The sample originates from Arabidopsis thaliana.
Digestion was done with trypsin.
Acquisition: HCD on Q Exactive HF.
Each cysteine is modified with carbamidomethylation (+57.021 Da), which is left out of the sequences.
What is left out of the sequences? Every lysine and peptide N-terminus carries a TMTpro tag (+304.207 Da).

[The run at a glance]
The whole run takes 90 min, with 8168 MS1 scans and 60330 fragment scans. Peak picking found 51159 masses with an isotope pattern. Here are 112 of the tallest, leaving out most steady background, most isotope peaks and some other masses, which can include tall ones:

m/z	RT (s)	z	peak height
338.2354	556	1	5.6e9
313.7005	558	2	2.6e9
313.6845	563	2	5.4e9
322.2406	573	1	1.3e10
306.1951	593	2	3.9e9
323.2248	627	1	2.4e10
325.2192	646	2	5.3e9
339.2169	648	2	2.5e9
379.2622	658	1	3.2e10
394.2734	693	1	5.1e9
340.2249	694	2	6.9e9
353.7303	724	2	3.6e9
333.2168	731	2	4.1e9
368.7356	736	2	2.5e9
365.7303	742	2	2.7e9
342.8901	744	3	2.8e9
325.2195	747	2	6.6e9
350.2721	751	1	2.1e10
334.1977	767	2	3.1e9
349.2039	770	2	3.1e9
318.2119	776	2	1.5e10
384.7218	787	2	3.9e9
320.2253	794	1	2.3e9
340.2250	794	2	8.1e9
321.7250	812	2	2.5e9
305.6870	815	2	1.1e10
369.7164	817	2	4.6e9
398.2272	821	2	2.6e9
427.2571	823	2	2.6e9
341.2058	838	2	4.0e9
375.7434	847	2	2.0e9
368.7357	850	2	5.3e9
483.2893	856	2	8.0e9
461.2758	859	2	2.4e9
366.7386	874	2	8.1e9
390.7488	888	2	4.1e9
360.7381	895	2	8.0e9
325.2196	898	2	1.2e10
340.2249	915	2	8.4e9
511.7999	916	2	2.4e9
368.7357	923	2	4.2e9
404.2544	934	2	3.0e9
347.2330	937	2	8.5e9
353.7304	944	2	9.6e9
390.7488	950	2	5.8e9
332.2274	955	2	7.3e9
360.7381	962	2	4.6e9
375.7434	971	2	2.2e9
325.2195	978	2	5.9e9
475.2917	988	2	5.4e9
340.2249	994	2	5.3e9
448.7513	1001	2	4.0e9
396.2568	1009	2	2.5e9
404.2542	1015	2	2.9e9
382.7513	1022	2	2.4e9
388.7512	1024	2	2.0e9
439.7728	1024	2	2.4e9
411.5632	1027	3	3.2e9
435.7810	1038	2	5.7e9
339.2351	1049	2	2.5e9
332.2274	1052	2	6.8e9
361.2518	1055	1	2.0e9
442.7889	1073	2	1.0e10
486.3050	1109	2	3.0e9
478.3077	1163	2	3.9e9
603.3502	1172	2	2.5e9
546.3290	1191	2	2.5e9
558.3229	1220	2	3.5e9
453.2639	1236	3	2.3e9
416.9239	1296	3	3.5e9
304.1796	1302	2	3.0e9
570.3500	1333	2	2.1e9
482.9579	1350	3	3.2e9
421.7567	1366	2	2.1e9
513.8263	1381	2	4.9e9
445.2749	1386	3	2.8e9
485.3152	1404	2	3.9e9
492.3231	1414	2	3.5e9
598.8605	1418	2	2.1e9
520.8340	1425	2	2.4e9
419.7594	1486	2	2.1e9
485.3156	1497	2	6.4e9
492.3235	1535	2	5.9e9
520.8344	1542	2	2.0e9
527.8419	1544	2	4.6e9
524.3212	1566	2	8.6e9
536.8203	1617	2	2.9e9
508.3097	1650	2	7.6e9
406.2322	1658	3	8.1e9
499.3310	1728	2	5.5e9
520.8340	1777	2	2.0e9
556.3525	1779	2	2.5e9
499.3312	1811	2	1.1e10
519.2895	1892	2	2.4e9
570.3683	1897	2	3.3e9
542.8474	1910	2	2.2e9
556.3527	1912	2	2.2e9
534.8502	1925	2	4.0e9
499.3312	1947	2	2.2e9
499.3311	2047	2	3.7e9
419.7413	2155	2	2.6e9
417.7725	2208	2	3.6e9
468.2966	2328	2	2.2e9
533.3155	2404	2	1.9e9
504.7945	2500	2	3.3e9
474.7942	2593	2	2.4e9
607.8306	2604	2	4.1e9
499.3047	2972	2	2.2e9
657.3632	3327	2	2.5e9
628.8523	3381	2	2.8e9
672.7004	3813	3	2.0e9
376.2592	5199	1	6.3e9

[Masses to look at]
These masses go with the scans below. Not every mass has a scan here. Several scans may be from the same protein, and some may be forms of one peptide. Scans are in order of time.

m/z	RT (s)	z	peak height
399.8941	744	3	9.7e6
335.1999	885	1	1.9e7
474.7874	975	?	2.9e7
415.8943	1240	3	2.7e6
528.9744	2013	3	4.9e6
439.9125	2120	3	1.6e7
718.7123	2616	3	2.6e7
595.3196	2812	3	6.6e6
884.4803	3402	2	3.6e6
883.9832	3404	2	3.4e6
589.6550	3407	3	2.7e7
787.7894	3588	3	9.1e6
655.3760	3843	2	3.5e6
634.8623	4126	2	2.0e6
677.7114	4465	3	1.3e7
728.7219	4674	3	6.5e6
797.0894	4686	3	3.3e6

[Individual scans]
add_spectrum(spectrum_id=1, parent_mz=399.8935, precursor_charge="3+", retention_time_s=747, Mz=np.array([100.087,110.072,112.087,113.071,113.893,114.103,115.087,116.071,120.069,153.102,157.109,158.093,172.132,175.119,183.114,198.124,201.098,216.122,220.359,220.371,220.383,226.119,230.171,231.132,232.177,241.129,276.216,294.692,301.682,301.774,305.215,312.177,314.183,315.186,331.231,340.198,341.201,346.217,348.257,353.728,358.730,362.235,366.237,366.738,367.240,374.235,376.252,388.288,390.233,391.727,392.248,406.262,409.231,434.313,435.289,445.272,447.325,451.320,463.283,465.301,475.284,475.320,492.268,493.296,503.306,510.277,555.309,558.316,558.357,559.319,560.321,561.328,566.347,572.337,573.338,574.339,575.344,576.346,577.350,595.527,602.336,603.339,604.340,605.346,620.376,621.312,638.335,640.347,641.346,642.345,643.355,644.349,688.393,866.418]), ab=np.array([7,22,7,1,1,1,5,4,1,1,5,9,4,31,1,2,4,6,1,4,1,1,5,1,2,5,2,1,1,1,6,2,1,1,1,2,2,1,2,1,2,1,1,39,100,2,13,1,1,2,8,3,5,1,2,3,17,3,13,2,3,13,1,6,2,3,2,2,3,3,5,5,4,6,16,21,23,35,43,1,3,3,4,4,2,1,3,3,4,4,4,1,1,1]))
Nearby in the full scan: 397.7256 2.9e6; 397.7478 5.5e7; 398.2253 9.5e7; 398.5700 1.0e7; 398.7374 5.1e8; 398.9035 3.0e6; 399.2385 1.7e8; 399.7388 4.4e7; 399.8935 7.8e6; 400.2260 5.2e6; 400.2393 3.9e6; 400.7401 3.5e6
Peptide matches:
- SAPQTPHR | 0.99
Annotation:
175.119: y1
110.072: imm H
463.283: b2
158.093: y1-17
392.248: b1
112.087: imm R-17
305.215: whole tag
409.231: y3
157.109: y1-18
510.277: y4
445.272: b2-18
638.335: y5
435.289: a2
312.177: y2
688.393: b4
621.312: y5-17
492.268: y4-18

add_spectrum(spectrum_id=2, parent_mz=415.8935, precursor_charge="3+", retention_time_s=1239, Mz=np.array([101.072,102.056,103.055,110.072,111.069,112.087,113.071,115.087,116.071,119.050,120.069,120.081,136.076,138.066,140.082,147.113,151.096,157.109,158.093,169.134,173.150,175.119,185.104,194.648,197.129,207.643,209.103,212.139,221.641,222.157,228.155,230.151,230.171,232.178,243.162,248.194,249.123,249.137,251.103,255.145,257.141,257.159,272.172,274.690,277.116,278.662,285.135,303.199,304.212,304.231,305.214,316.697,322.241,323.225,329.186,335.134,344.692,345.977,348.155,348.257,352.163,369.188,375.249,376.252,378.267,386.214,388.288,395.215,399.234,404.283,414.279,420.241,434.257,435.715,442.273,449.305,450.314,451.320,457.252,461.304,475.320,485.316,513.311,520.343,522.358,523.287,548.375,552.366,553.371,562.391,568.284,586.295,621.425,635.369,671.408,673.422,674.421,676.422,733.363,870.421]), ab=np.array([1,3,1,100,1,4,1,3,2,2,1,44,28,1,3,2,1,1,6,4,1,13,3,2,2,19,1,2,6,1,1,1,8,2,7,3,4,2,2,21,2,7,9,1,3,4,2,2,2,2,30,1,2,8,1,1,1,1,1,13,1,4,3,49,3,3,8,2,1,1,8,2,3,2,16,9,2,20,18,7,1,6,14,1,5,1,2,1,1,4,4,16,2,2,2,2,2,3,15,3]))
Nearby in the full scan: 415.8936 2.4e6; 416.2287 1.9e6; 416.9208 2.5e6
Peptide matches:
- AHFEANPR | 0.99
Annotation:
110.072: imm H
376.252: b1
120.081: imm F
305.214: whole tag
255.145: y2-17
457.252: y4
586.295: y5
733.363: y6
513.311: b2
175.119: y1
348.257: a1
272.172: y2
257.159: b2(2+)
485.316: a2
158.093: y1-17
369.188: y3-17
112.087: imm R-17
249.123: internal FE-28
568.284: y5-18
102.056: imm E
386.214: y3
870.421: y7
277.116: internal FE
395.215: b4(2+)
435.715: y7(2+)
285.135: y5-17(2+)
348.155: internal FEA
157.109: y1-18

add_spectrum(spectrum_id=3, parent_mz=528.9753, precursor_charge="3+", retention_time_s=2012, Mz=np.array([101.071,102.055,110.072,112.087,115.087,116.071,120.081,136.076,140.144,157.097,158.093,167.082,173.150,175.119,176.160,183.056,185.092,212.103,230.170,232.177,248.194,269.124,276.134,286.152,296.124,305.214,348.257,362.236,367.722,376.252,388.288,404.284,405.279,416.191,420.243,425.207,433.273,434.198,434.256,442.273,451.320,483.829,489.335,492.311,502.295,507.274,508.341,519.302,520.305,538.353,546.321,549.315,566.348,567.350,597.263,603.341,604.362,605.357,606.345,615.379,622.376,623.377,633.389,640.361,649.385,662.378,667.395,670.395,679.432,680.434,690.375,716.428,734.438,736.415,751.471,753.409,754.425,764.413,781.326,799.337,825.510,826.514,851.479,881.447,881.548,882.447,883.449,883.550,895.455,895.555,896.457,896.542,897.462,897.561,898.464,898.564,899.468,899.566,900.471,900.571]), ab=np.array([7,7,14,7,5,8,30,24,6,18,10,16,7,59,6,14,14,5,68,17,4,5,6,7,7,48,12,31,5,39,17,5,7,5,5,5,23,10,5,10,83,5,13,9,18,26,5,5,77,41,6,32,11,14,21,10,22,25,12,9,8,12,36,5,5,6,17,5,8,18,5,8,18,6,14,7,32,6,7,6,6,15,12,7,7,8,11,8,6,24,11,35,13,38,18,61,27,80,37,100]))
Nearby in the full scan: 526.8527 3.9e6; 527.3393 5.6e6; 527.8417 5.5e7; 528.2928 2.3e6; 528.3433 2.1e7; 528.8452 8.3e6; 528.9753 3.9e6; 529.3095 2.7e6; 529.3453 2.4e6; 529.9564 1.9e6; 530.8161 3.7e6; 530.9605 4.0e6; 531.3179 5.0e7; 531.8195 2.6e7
Peptide matches:
- GASITPSESK | 0.99
Annotation:
451.320: y1
520.305: b3
305.214: whole tag
538.353: y2
633.389: b4
754.425: y4
362.236: b1
433.273: b2
502.295: b3-18
734.438: b5
667.395: y3
851.479: y5
603.341: y9-18(2+)
492.311: a3
615.379: b4-18
716.428: b5-18
102.055: imm E
405.279: a2
736.415: y4-18
649.385: y3-18

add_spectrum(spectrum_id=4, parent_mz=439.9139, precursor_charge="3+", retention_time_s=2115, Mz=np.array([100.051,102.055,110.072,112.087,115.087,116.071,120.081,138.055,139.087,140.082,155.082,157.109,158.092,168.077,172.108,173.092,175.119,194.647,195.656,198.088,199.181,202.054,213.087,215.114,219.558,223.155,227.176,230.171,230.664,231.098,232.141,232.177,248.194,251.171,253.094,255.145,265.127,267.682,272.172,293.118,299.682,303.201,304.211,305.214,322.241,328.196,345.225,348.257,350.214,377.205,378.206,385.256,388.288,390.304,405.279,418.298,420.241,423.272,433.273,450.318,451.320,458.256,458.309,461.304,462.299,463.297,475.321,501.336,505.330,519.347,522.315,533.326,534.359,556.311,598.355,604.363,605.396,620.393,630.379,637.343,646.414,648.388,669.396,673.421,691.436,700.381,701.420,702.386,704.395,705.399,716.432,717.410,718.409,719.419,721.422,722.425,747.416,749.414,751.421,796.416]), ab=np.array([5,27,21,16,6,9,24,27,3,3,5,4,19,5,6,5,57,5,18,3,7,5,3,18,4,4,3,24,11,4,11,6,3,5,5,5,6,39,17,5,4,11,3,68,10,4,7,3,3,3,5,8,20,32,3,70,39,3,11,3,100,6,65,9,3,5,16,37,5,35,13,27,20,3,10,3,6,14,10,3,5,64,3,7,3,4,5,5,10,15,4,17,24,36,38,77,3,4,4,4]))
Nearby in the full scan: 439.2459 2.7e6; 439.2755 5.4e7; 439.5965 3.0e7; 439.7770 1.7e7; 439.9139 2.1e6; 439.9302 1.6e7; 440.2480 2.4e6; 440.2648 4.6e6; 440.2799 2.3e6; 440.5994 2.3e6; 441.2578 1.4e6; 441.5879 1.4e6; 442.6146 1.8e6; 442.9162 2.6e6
Peptide matches:
- QTFDHIPR | 0.80
Annotation:
305.214: whole tag
175.119: y1
120.081: imm F
110.072: imm H
158.092: y1-17
272.172: y2
112.087: imm R-17
522.315: y4
433.273: b1
385.256: y3
255.145: y2-17
157.109: y1-18
796.416: b4
637.343: y5
405.279: a1

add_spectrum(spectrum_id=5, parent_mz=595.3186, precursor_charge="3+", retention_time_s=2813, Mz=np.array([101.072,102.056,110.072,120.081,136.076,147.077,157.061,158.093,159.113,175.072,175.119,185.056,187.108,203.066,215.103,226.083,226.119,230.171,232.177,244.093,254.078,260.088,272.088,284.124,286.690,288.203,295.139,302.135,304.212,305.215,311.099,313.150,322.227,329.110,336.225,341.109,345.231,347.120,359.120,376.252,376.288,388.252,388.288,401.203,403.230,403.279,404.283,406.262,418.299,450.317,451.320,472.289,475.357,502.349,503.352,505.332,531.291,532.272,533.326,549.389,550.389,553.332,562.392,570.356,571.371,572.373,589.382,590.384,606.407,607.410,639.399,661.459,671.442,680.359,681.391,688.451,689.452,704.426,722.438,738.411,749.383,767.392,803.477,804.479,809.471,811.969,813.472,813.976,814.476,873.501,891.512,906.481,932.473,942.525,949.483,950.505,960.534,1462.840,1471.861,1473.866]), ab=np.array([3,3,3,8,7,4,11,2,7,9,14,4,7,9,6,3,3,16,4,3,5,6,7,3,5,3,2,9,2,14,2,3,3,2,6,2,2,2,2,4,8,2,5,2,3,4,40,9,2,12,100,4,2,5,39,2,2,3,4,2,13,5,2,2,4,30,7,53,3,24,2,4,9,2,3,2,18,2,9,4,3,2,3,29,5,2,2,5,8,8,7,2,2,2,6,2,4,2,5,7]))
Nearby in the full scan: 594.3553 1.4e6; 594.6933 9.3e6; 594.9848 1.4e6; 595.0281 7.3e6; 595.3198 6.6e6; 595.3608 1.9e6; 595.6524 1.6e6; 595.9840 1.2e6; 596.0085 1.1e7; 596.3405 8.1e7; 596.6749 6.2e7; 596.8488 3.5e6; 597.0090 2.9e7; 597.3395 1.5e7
Peptide matches:
- VEM(+15.99)SVYDSTK selected as M+1 | 0.95
Annotation:
451.320: y1
404.283: b1
305.215: whole tag
376.288: a1
136.076: imm Y
533.326: b2
102.056: imm E
749.383: b4-18
767.392: b4
505.332: a2
639.399: y3
680.359: b3

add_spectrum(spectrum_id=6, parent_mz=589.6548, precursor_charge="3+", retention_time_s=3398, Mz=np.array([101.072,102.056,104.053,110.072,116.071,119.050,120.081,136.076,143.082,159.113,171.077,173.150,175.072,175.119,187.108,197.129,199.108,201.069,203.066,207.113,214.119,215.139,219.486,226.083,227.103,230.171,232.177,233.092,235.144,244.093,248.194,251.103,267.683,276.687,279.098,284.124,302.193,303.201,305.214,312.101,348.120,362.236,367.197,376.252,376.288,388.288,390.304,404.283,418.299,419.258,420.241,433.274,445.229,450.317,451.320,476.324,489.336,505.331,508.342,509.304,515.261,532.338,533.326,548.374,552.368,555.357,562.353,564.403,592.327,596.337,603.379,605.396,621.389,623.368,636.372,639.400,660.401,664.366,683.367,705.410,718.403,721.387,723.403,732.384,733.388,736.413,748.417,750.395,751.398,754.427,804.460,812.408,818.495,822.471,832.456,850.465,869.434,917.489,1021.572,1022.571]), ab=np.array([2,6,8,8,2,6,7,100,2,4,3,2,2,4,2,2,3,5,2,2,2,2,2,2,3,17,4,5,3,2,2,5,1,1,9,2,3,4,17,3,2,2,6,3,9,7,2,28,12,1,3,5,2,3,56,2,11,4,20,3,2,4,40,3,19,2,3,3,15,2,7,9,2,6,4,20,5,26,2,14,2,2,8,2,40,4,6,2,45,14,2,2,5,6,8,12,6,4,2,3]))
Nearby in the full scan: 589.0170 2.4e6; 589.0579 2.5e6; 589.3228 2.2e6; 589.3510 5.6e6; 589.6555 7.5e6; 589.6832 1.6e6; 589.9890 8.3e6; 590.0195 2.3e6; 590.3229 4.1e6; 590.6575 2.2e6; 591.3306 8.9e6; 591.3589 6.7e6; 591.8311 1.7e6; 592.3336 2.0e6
Peptide matches:
- VEMSVYDSTK | 0.99
Annotation:
136.076: imm Y
451.320: y1
751.398: b4
733.388: b4-18
533.326: b2
404.283: b1
664.366: b3
639.400: y3
552.368: y2
305.214: whole tag
754.427: y4
850.465: b5
279.098: internal YD
376.288: a1
832.456: b5-18
104.053: imm M
723.403: a4
102.056: imm E
822.471: a5
251.103: internal YD-28
917.489: y5
159.113: internal SV-28
636.372: a3
505.331: a2
736.413: y4-18
348.120: internal EMS
203.066: internal DS
621.389: y3-18
187.108: internal SV
175.072: internal DS-28
267.683: y2-18(2+)
276.687: y2(2+)
Probable co-eluting peptide: GFSSEGYIDGK (3+), giving y2 508.342, b2 509.304, b3 596.337, y3 623.368, b4 683.367, b5 812.408, b6 869.434

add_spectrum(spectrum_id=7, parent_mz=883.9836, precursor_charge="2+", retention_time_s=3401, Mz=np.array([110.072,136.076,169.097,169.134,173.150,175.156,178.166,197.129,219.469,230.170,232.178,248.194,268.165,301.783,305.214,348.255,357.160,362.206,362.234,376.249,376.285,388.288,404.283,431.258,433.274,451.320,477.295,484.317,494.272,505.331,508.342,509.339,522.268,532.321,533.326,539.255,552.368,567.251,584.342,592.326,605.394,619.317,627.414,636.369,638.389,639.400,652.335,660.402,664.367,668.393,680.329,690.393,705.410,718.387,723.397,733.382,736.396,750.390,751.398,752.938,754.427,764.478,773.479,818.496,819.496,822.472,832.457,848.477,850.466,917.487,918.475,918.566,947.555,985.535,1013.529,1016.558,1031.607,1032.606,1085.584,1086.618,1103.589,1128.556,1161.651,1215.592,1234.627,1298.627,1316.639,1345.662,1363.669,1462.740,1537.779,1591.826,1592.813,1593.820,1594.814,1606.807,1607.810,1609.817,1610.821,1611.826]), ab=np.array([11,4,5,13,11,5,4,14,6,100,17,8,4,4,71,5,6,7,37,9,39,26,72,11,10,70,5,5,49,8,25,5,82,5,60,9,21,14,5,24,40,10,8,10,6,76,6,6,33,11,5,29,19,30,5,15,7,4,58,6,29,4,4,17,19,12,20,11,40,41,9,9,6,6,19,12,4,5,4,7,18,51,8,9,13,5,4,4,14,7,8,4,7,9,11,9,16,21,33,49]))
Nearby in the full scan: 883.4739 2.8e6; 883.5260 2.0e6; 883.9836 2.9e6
The same neutral mass as scan 6, at another charge and at about the same time. Recurring here: scan 6's b3, b4, b5, y1, y2, y3, y4 and y5.
Peptide matches:
- VEMSVYDSTK | 0.90
Annotation:
639.400: y3
404.283: b1
305.214: whole tag
451.320: y1
533.326: b2
751.398: b4
1128.556: b7
917.487: y5
850.466: b5
376.285: a1
664.367: b3
754.427: y4
552.368: y2
832.457: b5-18
1013.529: b6
1103.589: y7
733.382: b4-18
1363.669: y9
1234.627: y8
822.472: a5
1016.558: y6
636.369: a3
1215.592: b8
505.331: a2
985.535: a6
1298.627: b9-18
1316.639: b9
1345.662: y9-18
1085.584: y7-18
136.076: imm Y

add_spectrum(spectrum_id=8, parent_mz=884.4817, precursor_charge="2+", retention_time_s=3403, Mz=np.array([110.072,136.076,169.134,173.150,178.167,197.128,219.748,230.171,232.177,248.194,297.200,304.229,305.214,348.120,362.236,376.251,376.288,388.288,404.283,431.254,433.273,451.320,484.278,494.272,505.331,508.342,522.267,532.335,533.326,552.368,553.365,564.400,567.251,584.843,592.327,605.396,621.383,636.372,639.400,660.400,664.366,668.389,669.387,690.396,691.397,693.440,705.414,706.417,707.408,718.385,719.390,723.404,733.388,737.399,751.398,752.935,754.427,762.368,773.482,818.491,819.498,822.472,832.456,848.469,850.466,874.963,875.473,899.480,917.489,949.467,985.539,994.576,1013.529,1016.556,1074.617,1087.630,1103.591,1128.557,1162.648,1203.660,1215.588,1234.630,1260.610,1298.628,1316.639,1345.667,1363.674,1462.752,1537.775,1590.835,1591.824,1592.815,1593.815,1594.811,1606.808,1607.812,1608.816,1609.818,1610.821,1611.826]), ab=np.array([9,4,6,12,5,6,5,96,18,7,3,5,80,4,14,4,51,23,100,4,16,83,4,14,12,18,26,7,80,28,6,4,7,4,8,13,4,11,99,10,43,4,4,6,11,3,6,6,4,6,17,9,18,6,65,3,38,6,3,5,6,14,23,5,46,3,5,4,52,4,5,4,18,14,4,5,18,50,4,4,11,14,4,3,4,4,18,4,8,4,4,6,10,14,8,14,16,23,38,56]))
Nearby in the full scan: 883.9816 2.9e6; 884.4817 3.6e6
Peptide matches:
- VEMSVYDSTK selected as M+1 | 0.99
Annotation:
404.283: b1
639.400: y3
451.320: y1
533.326: b2
305.214: whole tag
751.398: b4
917.489: y5
376.288: a1
1128.557: b7
850.466: b5
664.366: b3
754.427: y4
552.368: y2
832.456: b5-18
1103.591: y7
733.388: b4-18
1013.529: b6
1363.674: y9
1016.556: y6
1234.630: y8
822.472: a5
505.331: a2
636.372: a3
1215.588: b8
723.404: a4
737.399: y4-17
985.539: a6
875.473: p-17(2+)
1316.639: b9
1345.667: y9-18
136.076: imm Y
899.480: y5-18
348.120: internal EMS
1298.628: b9-18

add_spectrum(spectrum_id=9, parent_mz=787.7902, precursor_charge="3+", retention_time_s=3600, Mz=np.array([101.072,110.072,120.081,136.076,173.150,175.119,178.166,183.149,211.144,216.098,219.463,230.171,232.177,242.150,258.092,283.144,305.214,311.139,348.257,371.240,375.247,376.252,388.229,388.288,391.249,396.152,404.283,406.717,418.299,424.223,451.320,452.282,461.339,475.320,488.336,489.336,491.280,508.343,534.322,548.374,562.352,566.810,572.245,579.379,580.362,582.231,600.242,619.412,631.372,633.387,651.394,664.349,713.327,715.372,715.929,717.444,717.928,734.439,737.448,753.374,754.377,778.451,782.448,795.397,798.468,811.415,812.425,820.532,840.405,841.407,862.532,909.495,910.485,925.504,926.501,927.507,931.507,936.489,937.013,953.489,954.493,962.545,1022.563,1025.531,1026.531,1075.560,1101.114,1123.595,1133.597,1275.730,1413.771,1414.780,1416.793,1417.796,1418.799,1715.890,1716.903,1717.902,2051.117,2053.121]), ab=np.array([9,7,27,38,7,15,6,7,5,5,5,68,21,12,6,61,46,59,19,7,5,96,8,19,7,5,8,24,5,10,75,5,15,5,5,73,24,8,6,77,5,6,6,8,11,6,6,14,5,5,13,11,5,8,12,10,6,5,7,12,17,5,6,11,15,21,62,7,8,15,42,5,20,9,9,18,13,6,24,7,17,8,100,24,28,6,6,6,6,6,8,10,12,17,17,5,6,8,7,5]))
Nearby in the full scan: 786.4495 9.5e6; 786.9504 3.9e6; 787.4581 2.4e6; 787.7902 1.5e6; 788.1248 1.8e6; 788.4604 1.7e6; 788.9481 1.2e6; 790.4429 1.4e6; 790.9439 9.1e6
Peptide matches:
- AIPTEDAKEFAEK | 0.99
Annotation:
376.252: b1
451.320: y1
489.336: b2
305.214: whole tag
120.081: imm F
937.013: y11(2+)
910.485: y5-17
348.257: a1
927.507: y5
461.339: a2
798.468: y4
931.507: b6
651.394: y3
715.929: y7(2+)
580.362: y2
782.448: b9(2+)
717.928: b8(2+)
633.387: y3-18
909.495: y5-18
562.352: y2-18
Probable co-eluting peptide: ADFDSLAPK (2+), giving b2 491.280, y2 548.374, y3 619.412, b4 753.374, b5 840.405, b6 953.489

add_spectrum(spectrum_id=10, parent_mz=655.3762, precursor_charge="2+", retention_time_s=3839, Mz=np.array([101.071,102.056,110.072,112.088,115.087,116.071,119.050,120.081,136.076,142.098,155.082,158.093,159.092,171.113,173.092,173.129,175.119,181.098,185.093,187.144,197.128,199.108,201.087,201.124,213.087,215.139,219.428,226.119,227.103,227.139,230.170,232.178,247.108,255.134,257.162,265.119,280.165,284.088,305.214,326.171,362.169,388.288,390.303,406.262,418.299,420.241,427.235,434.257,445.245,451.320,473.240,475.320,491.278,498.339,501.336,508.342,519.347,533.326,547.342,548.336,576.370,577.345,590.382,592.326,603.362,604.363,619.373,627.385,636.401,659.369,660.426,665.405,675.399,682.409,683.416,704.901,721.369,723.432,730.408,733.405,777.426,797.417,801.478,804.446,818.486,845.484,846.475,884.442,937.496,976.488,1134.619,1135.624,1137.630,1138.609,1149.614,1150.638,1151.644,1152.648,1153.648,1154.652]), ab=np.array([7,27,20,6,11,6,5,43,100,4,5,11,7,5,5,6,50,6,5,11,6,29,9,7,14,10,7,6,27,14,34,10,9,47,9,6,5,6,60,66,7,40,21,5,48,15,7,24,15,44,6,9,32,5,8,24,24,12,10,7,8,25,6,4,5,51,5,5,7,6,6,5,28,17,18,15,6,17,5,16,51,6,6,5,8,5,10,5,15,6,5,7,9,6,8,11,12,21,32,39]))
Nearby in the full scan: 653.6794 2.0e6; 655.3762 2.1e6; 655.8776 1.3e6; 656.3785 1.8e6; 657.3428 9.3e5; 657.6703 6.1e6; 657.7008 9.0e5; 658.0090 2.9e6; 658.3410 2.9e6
Peptide matches:
- LDAEFGVVR | 0.99
Annotation:
305.214: whole tag
604.363: b3
777.426: y7
175.119: y1
418.299: b1
120.081: imm F
102.056: imm E
577.345: y5
390.303: a1
733.405: b4
937.496: b6
533.326: b2
158.093: y1-17
257.162: y2-17
576.370: a3
1135.624: b8
112.088: imm R-17

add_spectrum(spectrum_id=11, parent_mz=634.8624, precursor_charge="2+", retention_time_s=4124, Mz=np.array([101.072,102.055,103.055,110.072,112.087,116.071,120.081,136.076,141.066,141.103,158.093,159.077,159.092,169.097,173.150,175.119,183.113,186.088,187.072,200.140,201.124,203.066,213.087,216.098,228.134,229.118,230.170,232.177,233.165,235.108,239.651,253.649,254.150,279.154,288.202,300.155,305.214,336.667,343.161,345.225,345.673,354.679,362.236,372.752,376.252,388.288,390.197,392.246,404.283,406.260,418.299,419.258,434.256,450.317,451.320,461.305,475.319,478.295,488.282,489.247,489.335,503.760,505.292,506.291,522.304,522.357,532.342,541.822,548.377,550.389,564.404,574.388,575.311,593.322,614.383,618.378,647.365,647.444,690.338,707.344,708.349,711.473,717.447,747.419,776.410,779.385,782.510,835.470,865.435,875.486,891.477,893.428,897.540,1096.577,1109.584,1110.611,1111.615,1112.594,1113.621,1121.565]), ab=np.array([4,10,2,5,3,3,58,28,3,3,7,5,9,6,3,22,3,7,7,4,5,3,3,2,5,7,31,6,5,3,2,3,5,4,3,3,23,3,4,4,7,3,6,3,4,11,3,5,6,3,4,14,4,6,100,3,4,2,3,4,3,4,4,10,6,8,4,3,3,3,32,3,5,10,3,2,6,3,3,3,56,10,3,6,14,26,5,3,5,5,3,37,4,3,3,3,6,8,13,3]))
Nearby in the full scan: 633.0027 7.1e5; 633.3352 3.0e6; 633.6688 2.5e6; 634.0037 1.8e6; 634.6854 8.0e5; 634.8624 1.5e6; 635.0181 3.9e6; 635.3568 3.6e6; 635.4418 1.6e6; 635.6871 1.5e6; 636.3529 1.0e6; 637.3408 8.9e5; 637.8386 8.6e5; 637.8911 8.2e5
Peptide matches: no reliable match
Several fragments fit a peptide of similar m/z: GGSSDANIDAFIK (3+), giving b2 419.258, y1 451.320, b3 506.291, y2 564.404, b4 593.322, b5 708.349, y3 711.473, b6 779.385, y4 782.510, b7 893.428, y5 897.540

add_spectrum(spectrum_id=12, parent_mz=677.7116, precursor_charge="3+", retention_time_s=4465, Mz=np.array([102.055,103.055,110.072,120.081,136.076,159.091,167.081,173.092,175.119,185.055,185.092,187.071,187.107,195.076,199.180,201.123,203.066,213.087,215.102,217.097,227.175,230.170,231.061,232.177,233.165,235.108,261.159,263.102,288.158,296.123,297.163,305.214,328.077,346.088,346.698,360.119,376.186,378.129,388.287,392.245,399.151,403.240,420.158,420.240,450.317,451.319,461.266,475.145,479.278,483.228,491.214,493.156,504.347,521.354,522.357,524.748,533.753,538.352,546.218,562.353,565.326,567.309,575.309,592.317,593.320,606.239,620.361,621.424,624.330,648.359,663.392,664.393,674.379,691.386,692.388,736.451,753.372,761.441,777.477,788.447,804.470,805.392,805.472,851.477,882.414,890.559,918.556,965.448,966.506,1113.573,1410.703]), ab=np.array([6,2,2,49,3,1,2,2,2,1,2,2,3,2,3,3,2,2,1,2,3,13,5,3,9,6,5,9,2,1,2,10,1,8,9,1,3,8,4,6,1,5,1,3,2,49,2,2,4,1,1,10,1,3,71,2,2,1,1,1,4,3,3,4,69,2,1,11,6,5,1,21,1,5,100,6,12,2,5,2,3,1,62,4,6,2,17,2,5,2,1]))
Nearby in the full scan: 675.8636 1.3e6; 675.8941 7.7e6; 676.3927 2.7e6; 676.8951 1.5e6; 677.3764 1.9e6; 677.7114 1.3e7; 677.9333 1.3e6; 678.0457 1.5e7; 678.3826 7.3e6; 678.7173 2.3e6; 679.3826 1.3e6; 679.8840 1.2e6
Peptide matches:
- SSNVLLFDDDVAK | 0.99
Annotation:
692.388: b4
522.357: y2
593.320: b3
805.472: b5
451.319: y1
120.081: imm F
664.393: a4
918.556: b6
621.424: y3
493.156: internal FDDD
305.214: whole tag
263.102: internal FD
233.165: internal LF-28
346.088: internal DDD
378.129: internal FDD
235.108: internal FD-28
392.245: b1
736.451: y4
777.477: a5
231.061: internal DD
261.159: internal LF
966.506: y6
479.278: b2
851.477: y5
565.326: a3
199.180: internal LL-28
376.186: internal LFD
227.175: internal LL
187.107: internal DV-28
575.309: b3-18
788.447: b5-17
1113.573: y7
203.066: internal DD-28
890.559: a6
461.266: b2-18
674.379: b4-18
504.347: y2-18
491.214: internal LFDD
215.102: internal DV
1410.703: b10

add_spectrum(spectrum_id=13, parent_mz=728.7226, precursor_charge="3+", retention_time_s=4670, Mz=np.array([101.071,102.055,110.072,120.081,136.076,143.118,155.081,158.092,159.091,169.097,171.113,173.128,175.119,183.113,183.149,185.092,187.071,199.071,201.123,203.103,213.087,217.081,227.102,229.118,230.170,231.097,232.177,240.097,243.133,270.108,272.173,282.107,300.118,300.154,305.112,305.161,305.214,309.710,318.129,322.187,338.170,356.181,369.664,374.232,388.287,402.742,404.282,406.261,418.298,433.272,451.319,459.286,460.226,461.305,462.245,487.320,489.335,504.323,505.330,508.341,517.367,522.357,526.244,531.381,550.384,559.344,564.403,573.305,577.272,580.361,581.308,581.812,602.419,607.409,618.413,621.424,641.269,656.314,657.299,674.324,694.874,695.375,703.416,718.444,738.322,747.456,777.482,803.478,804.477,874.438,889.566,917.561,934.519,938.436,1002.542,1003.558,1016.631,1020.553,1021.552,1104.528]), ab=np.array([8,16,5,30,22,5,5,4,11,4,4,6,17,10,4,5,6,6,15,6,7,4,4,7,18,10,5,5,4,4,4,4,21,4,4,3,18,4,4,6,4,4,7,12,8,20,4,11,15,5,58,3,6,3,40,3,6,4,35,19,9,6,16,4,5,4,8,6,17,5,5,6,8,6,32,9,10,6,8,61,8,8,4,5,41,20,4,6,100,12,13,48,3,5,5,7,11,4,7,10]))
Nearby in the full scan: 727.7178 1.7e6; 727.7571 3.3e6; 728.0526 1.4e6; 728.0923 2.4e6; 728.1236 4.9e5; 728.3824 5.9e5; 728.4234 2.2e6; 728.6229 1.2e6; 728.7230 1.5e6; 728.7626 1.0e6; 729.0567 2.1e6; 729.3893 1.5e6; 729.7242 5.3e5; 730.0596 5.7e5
Peptide matches:
- TVIEGLVTESLPN(+0.98)GM(+15.99)FR | 0.99
Annotation:
804.477: b5
674.324: y6-64
917.561: b6
738.322: y6
462.245: y4-64
505.330: b2
618.413: b3
120.081: imm F
300.118: internal TES-18
747.456: b4
305.214: whole tag
577.272: y5-64
175.119: y1
102.055: imm E
526.244: y4
889.566: a6
874.438: y8-64
406.261: b1
1016.631: b7
1104.528: y10-64
641.269: y5
369.664: y6(2+)
322.187: y2
938.436: y8
300.154: internal IEG
158.092: y1-17
318.129: internal TES
270.108: internal PN(+0.98)G
487.320: b2-18
305.161: y2-17

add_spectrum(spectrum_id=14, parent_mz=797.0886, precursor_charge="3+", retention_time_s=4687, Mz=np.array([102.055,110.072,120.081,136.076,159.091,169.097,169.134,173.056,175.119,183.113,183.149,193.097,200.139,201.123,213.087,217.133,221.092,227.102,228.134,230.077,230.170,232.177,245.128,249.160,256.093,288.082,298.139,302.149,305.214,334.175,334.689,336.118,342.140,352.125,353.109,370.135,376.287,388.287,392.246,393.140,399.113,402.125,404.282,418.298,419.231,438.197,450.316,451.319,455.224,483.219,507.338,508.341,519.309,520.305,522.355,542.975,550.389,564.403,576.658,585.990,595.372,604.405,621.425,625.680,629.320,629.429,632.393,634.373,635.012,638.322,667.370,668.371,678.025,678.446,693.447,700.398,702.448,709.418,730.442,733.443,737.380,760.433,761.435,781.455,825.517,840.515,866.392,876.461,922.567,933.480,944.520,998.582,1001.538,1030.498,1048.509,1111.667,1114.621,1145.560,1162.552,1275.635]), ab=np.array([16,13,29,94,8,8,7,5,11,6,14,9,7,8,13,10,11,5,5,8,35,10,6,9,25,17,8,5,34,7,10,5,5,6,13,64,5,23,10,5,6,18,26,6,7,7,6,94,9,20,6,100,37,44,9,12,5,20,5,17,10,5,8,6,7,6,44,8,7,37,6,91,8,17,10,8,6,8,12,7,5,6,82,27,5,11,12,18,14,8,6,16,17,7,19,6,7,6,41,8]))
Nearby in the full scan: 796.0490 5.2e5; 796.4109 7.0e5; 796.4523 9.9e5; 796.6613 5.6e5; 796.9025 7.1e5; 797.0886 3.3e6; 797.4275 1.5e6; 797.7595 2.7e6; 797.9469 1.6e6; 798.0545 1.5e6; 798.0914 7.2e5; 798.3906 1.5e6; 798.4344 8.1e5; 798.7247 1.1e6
Peptide matches:
- VDLEN(+0.98)GDNILGYICGK | 0.99
Annotation:
508.341: y2
451.319: y1
136.076: imm Y
668.371: y3
761.435: b4
632.393: b3
1162.552: b8
519.309: b2
305.214: whole tag
781.455: y4
404.282: b1
1048.509: b7
876.461: b5
402.125: internal N(+0.98)GDN
1001.538: y6
288.082: internal N(+0.98)GD
102.055: imm E
221.092: internal GY
334.689: y3(2+)
193.097: internal GY-28
230.077: internal DN
1275.635: b9
933.480: b6
733.443: a4
334.175: internal LGY
1030.498: b7-18
200.139: internal NI-28
1114.621: y7
944.520: y5
173.056: internal N(+0.98)G
376.287: a1
228.134: internal NI

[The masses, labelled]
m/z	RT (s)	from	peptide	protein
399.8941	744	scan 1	SAPQTPHR	CARK1
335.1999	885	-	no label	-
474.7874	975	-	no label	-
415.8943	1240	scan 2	AHFEANPR	RH16
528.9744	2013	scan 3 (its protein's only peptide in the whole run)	GASITPSESK	SGT1A (rests on one peptide)
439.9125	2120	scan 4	QTFDHIPR (uncertain)	RABA4A, if the peptide is right
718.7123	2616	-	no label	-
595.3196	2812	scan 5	VEM(+15.99)SVYDSTK selected as M+1	At4g11175
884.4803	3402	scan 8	VEMSVYDSTK selected as M+1	At4g11175
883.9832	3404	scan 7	VEMSVYDSTK	At4g11175
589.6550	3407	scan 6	VEMSVYDSTK	At4g11175
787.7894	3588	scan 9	AIPTEDAKEFAEK	RABA4A
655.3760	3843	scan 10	LDAEFGVVR	RH16
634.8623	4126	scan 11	no label	-
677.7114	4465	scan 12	SSNVLLFDDDVAK	CARK1
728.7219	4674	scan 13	TVIEGLVTESLPN(+0.98)GM(+15.99)FR	At4g11175
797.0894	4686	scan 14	VDLEN(+0.98)GDNILGYICGK	At4g11175

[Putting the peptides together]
- Scans 1 and 12: 2 peptides of Receptor-like cytoplasmic kinase 1 (CARK1, Q9LUT0). These scans cover residues 202-214 and 354-361 of its 364 residues.
- Scans 2 and 10: 2 peptides of DEAD-box ATP-dependent RNA helicase 16 (RH16, Q9SW44). These scans cover residues 390-398 and 516-523 of its 626 residues.
- Scans 5, 6, 7, 8, 13 and 14: 3 peptides of Translation initiation factor IF-1, chloroplastic (At4g11175, O82499). These scans cover residues 73-105 and 121-130 of its 141 residues.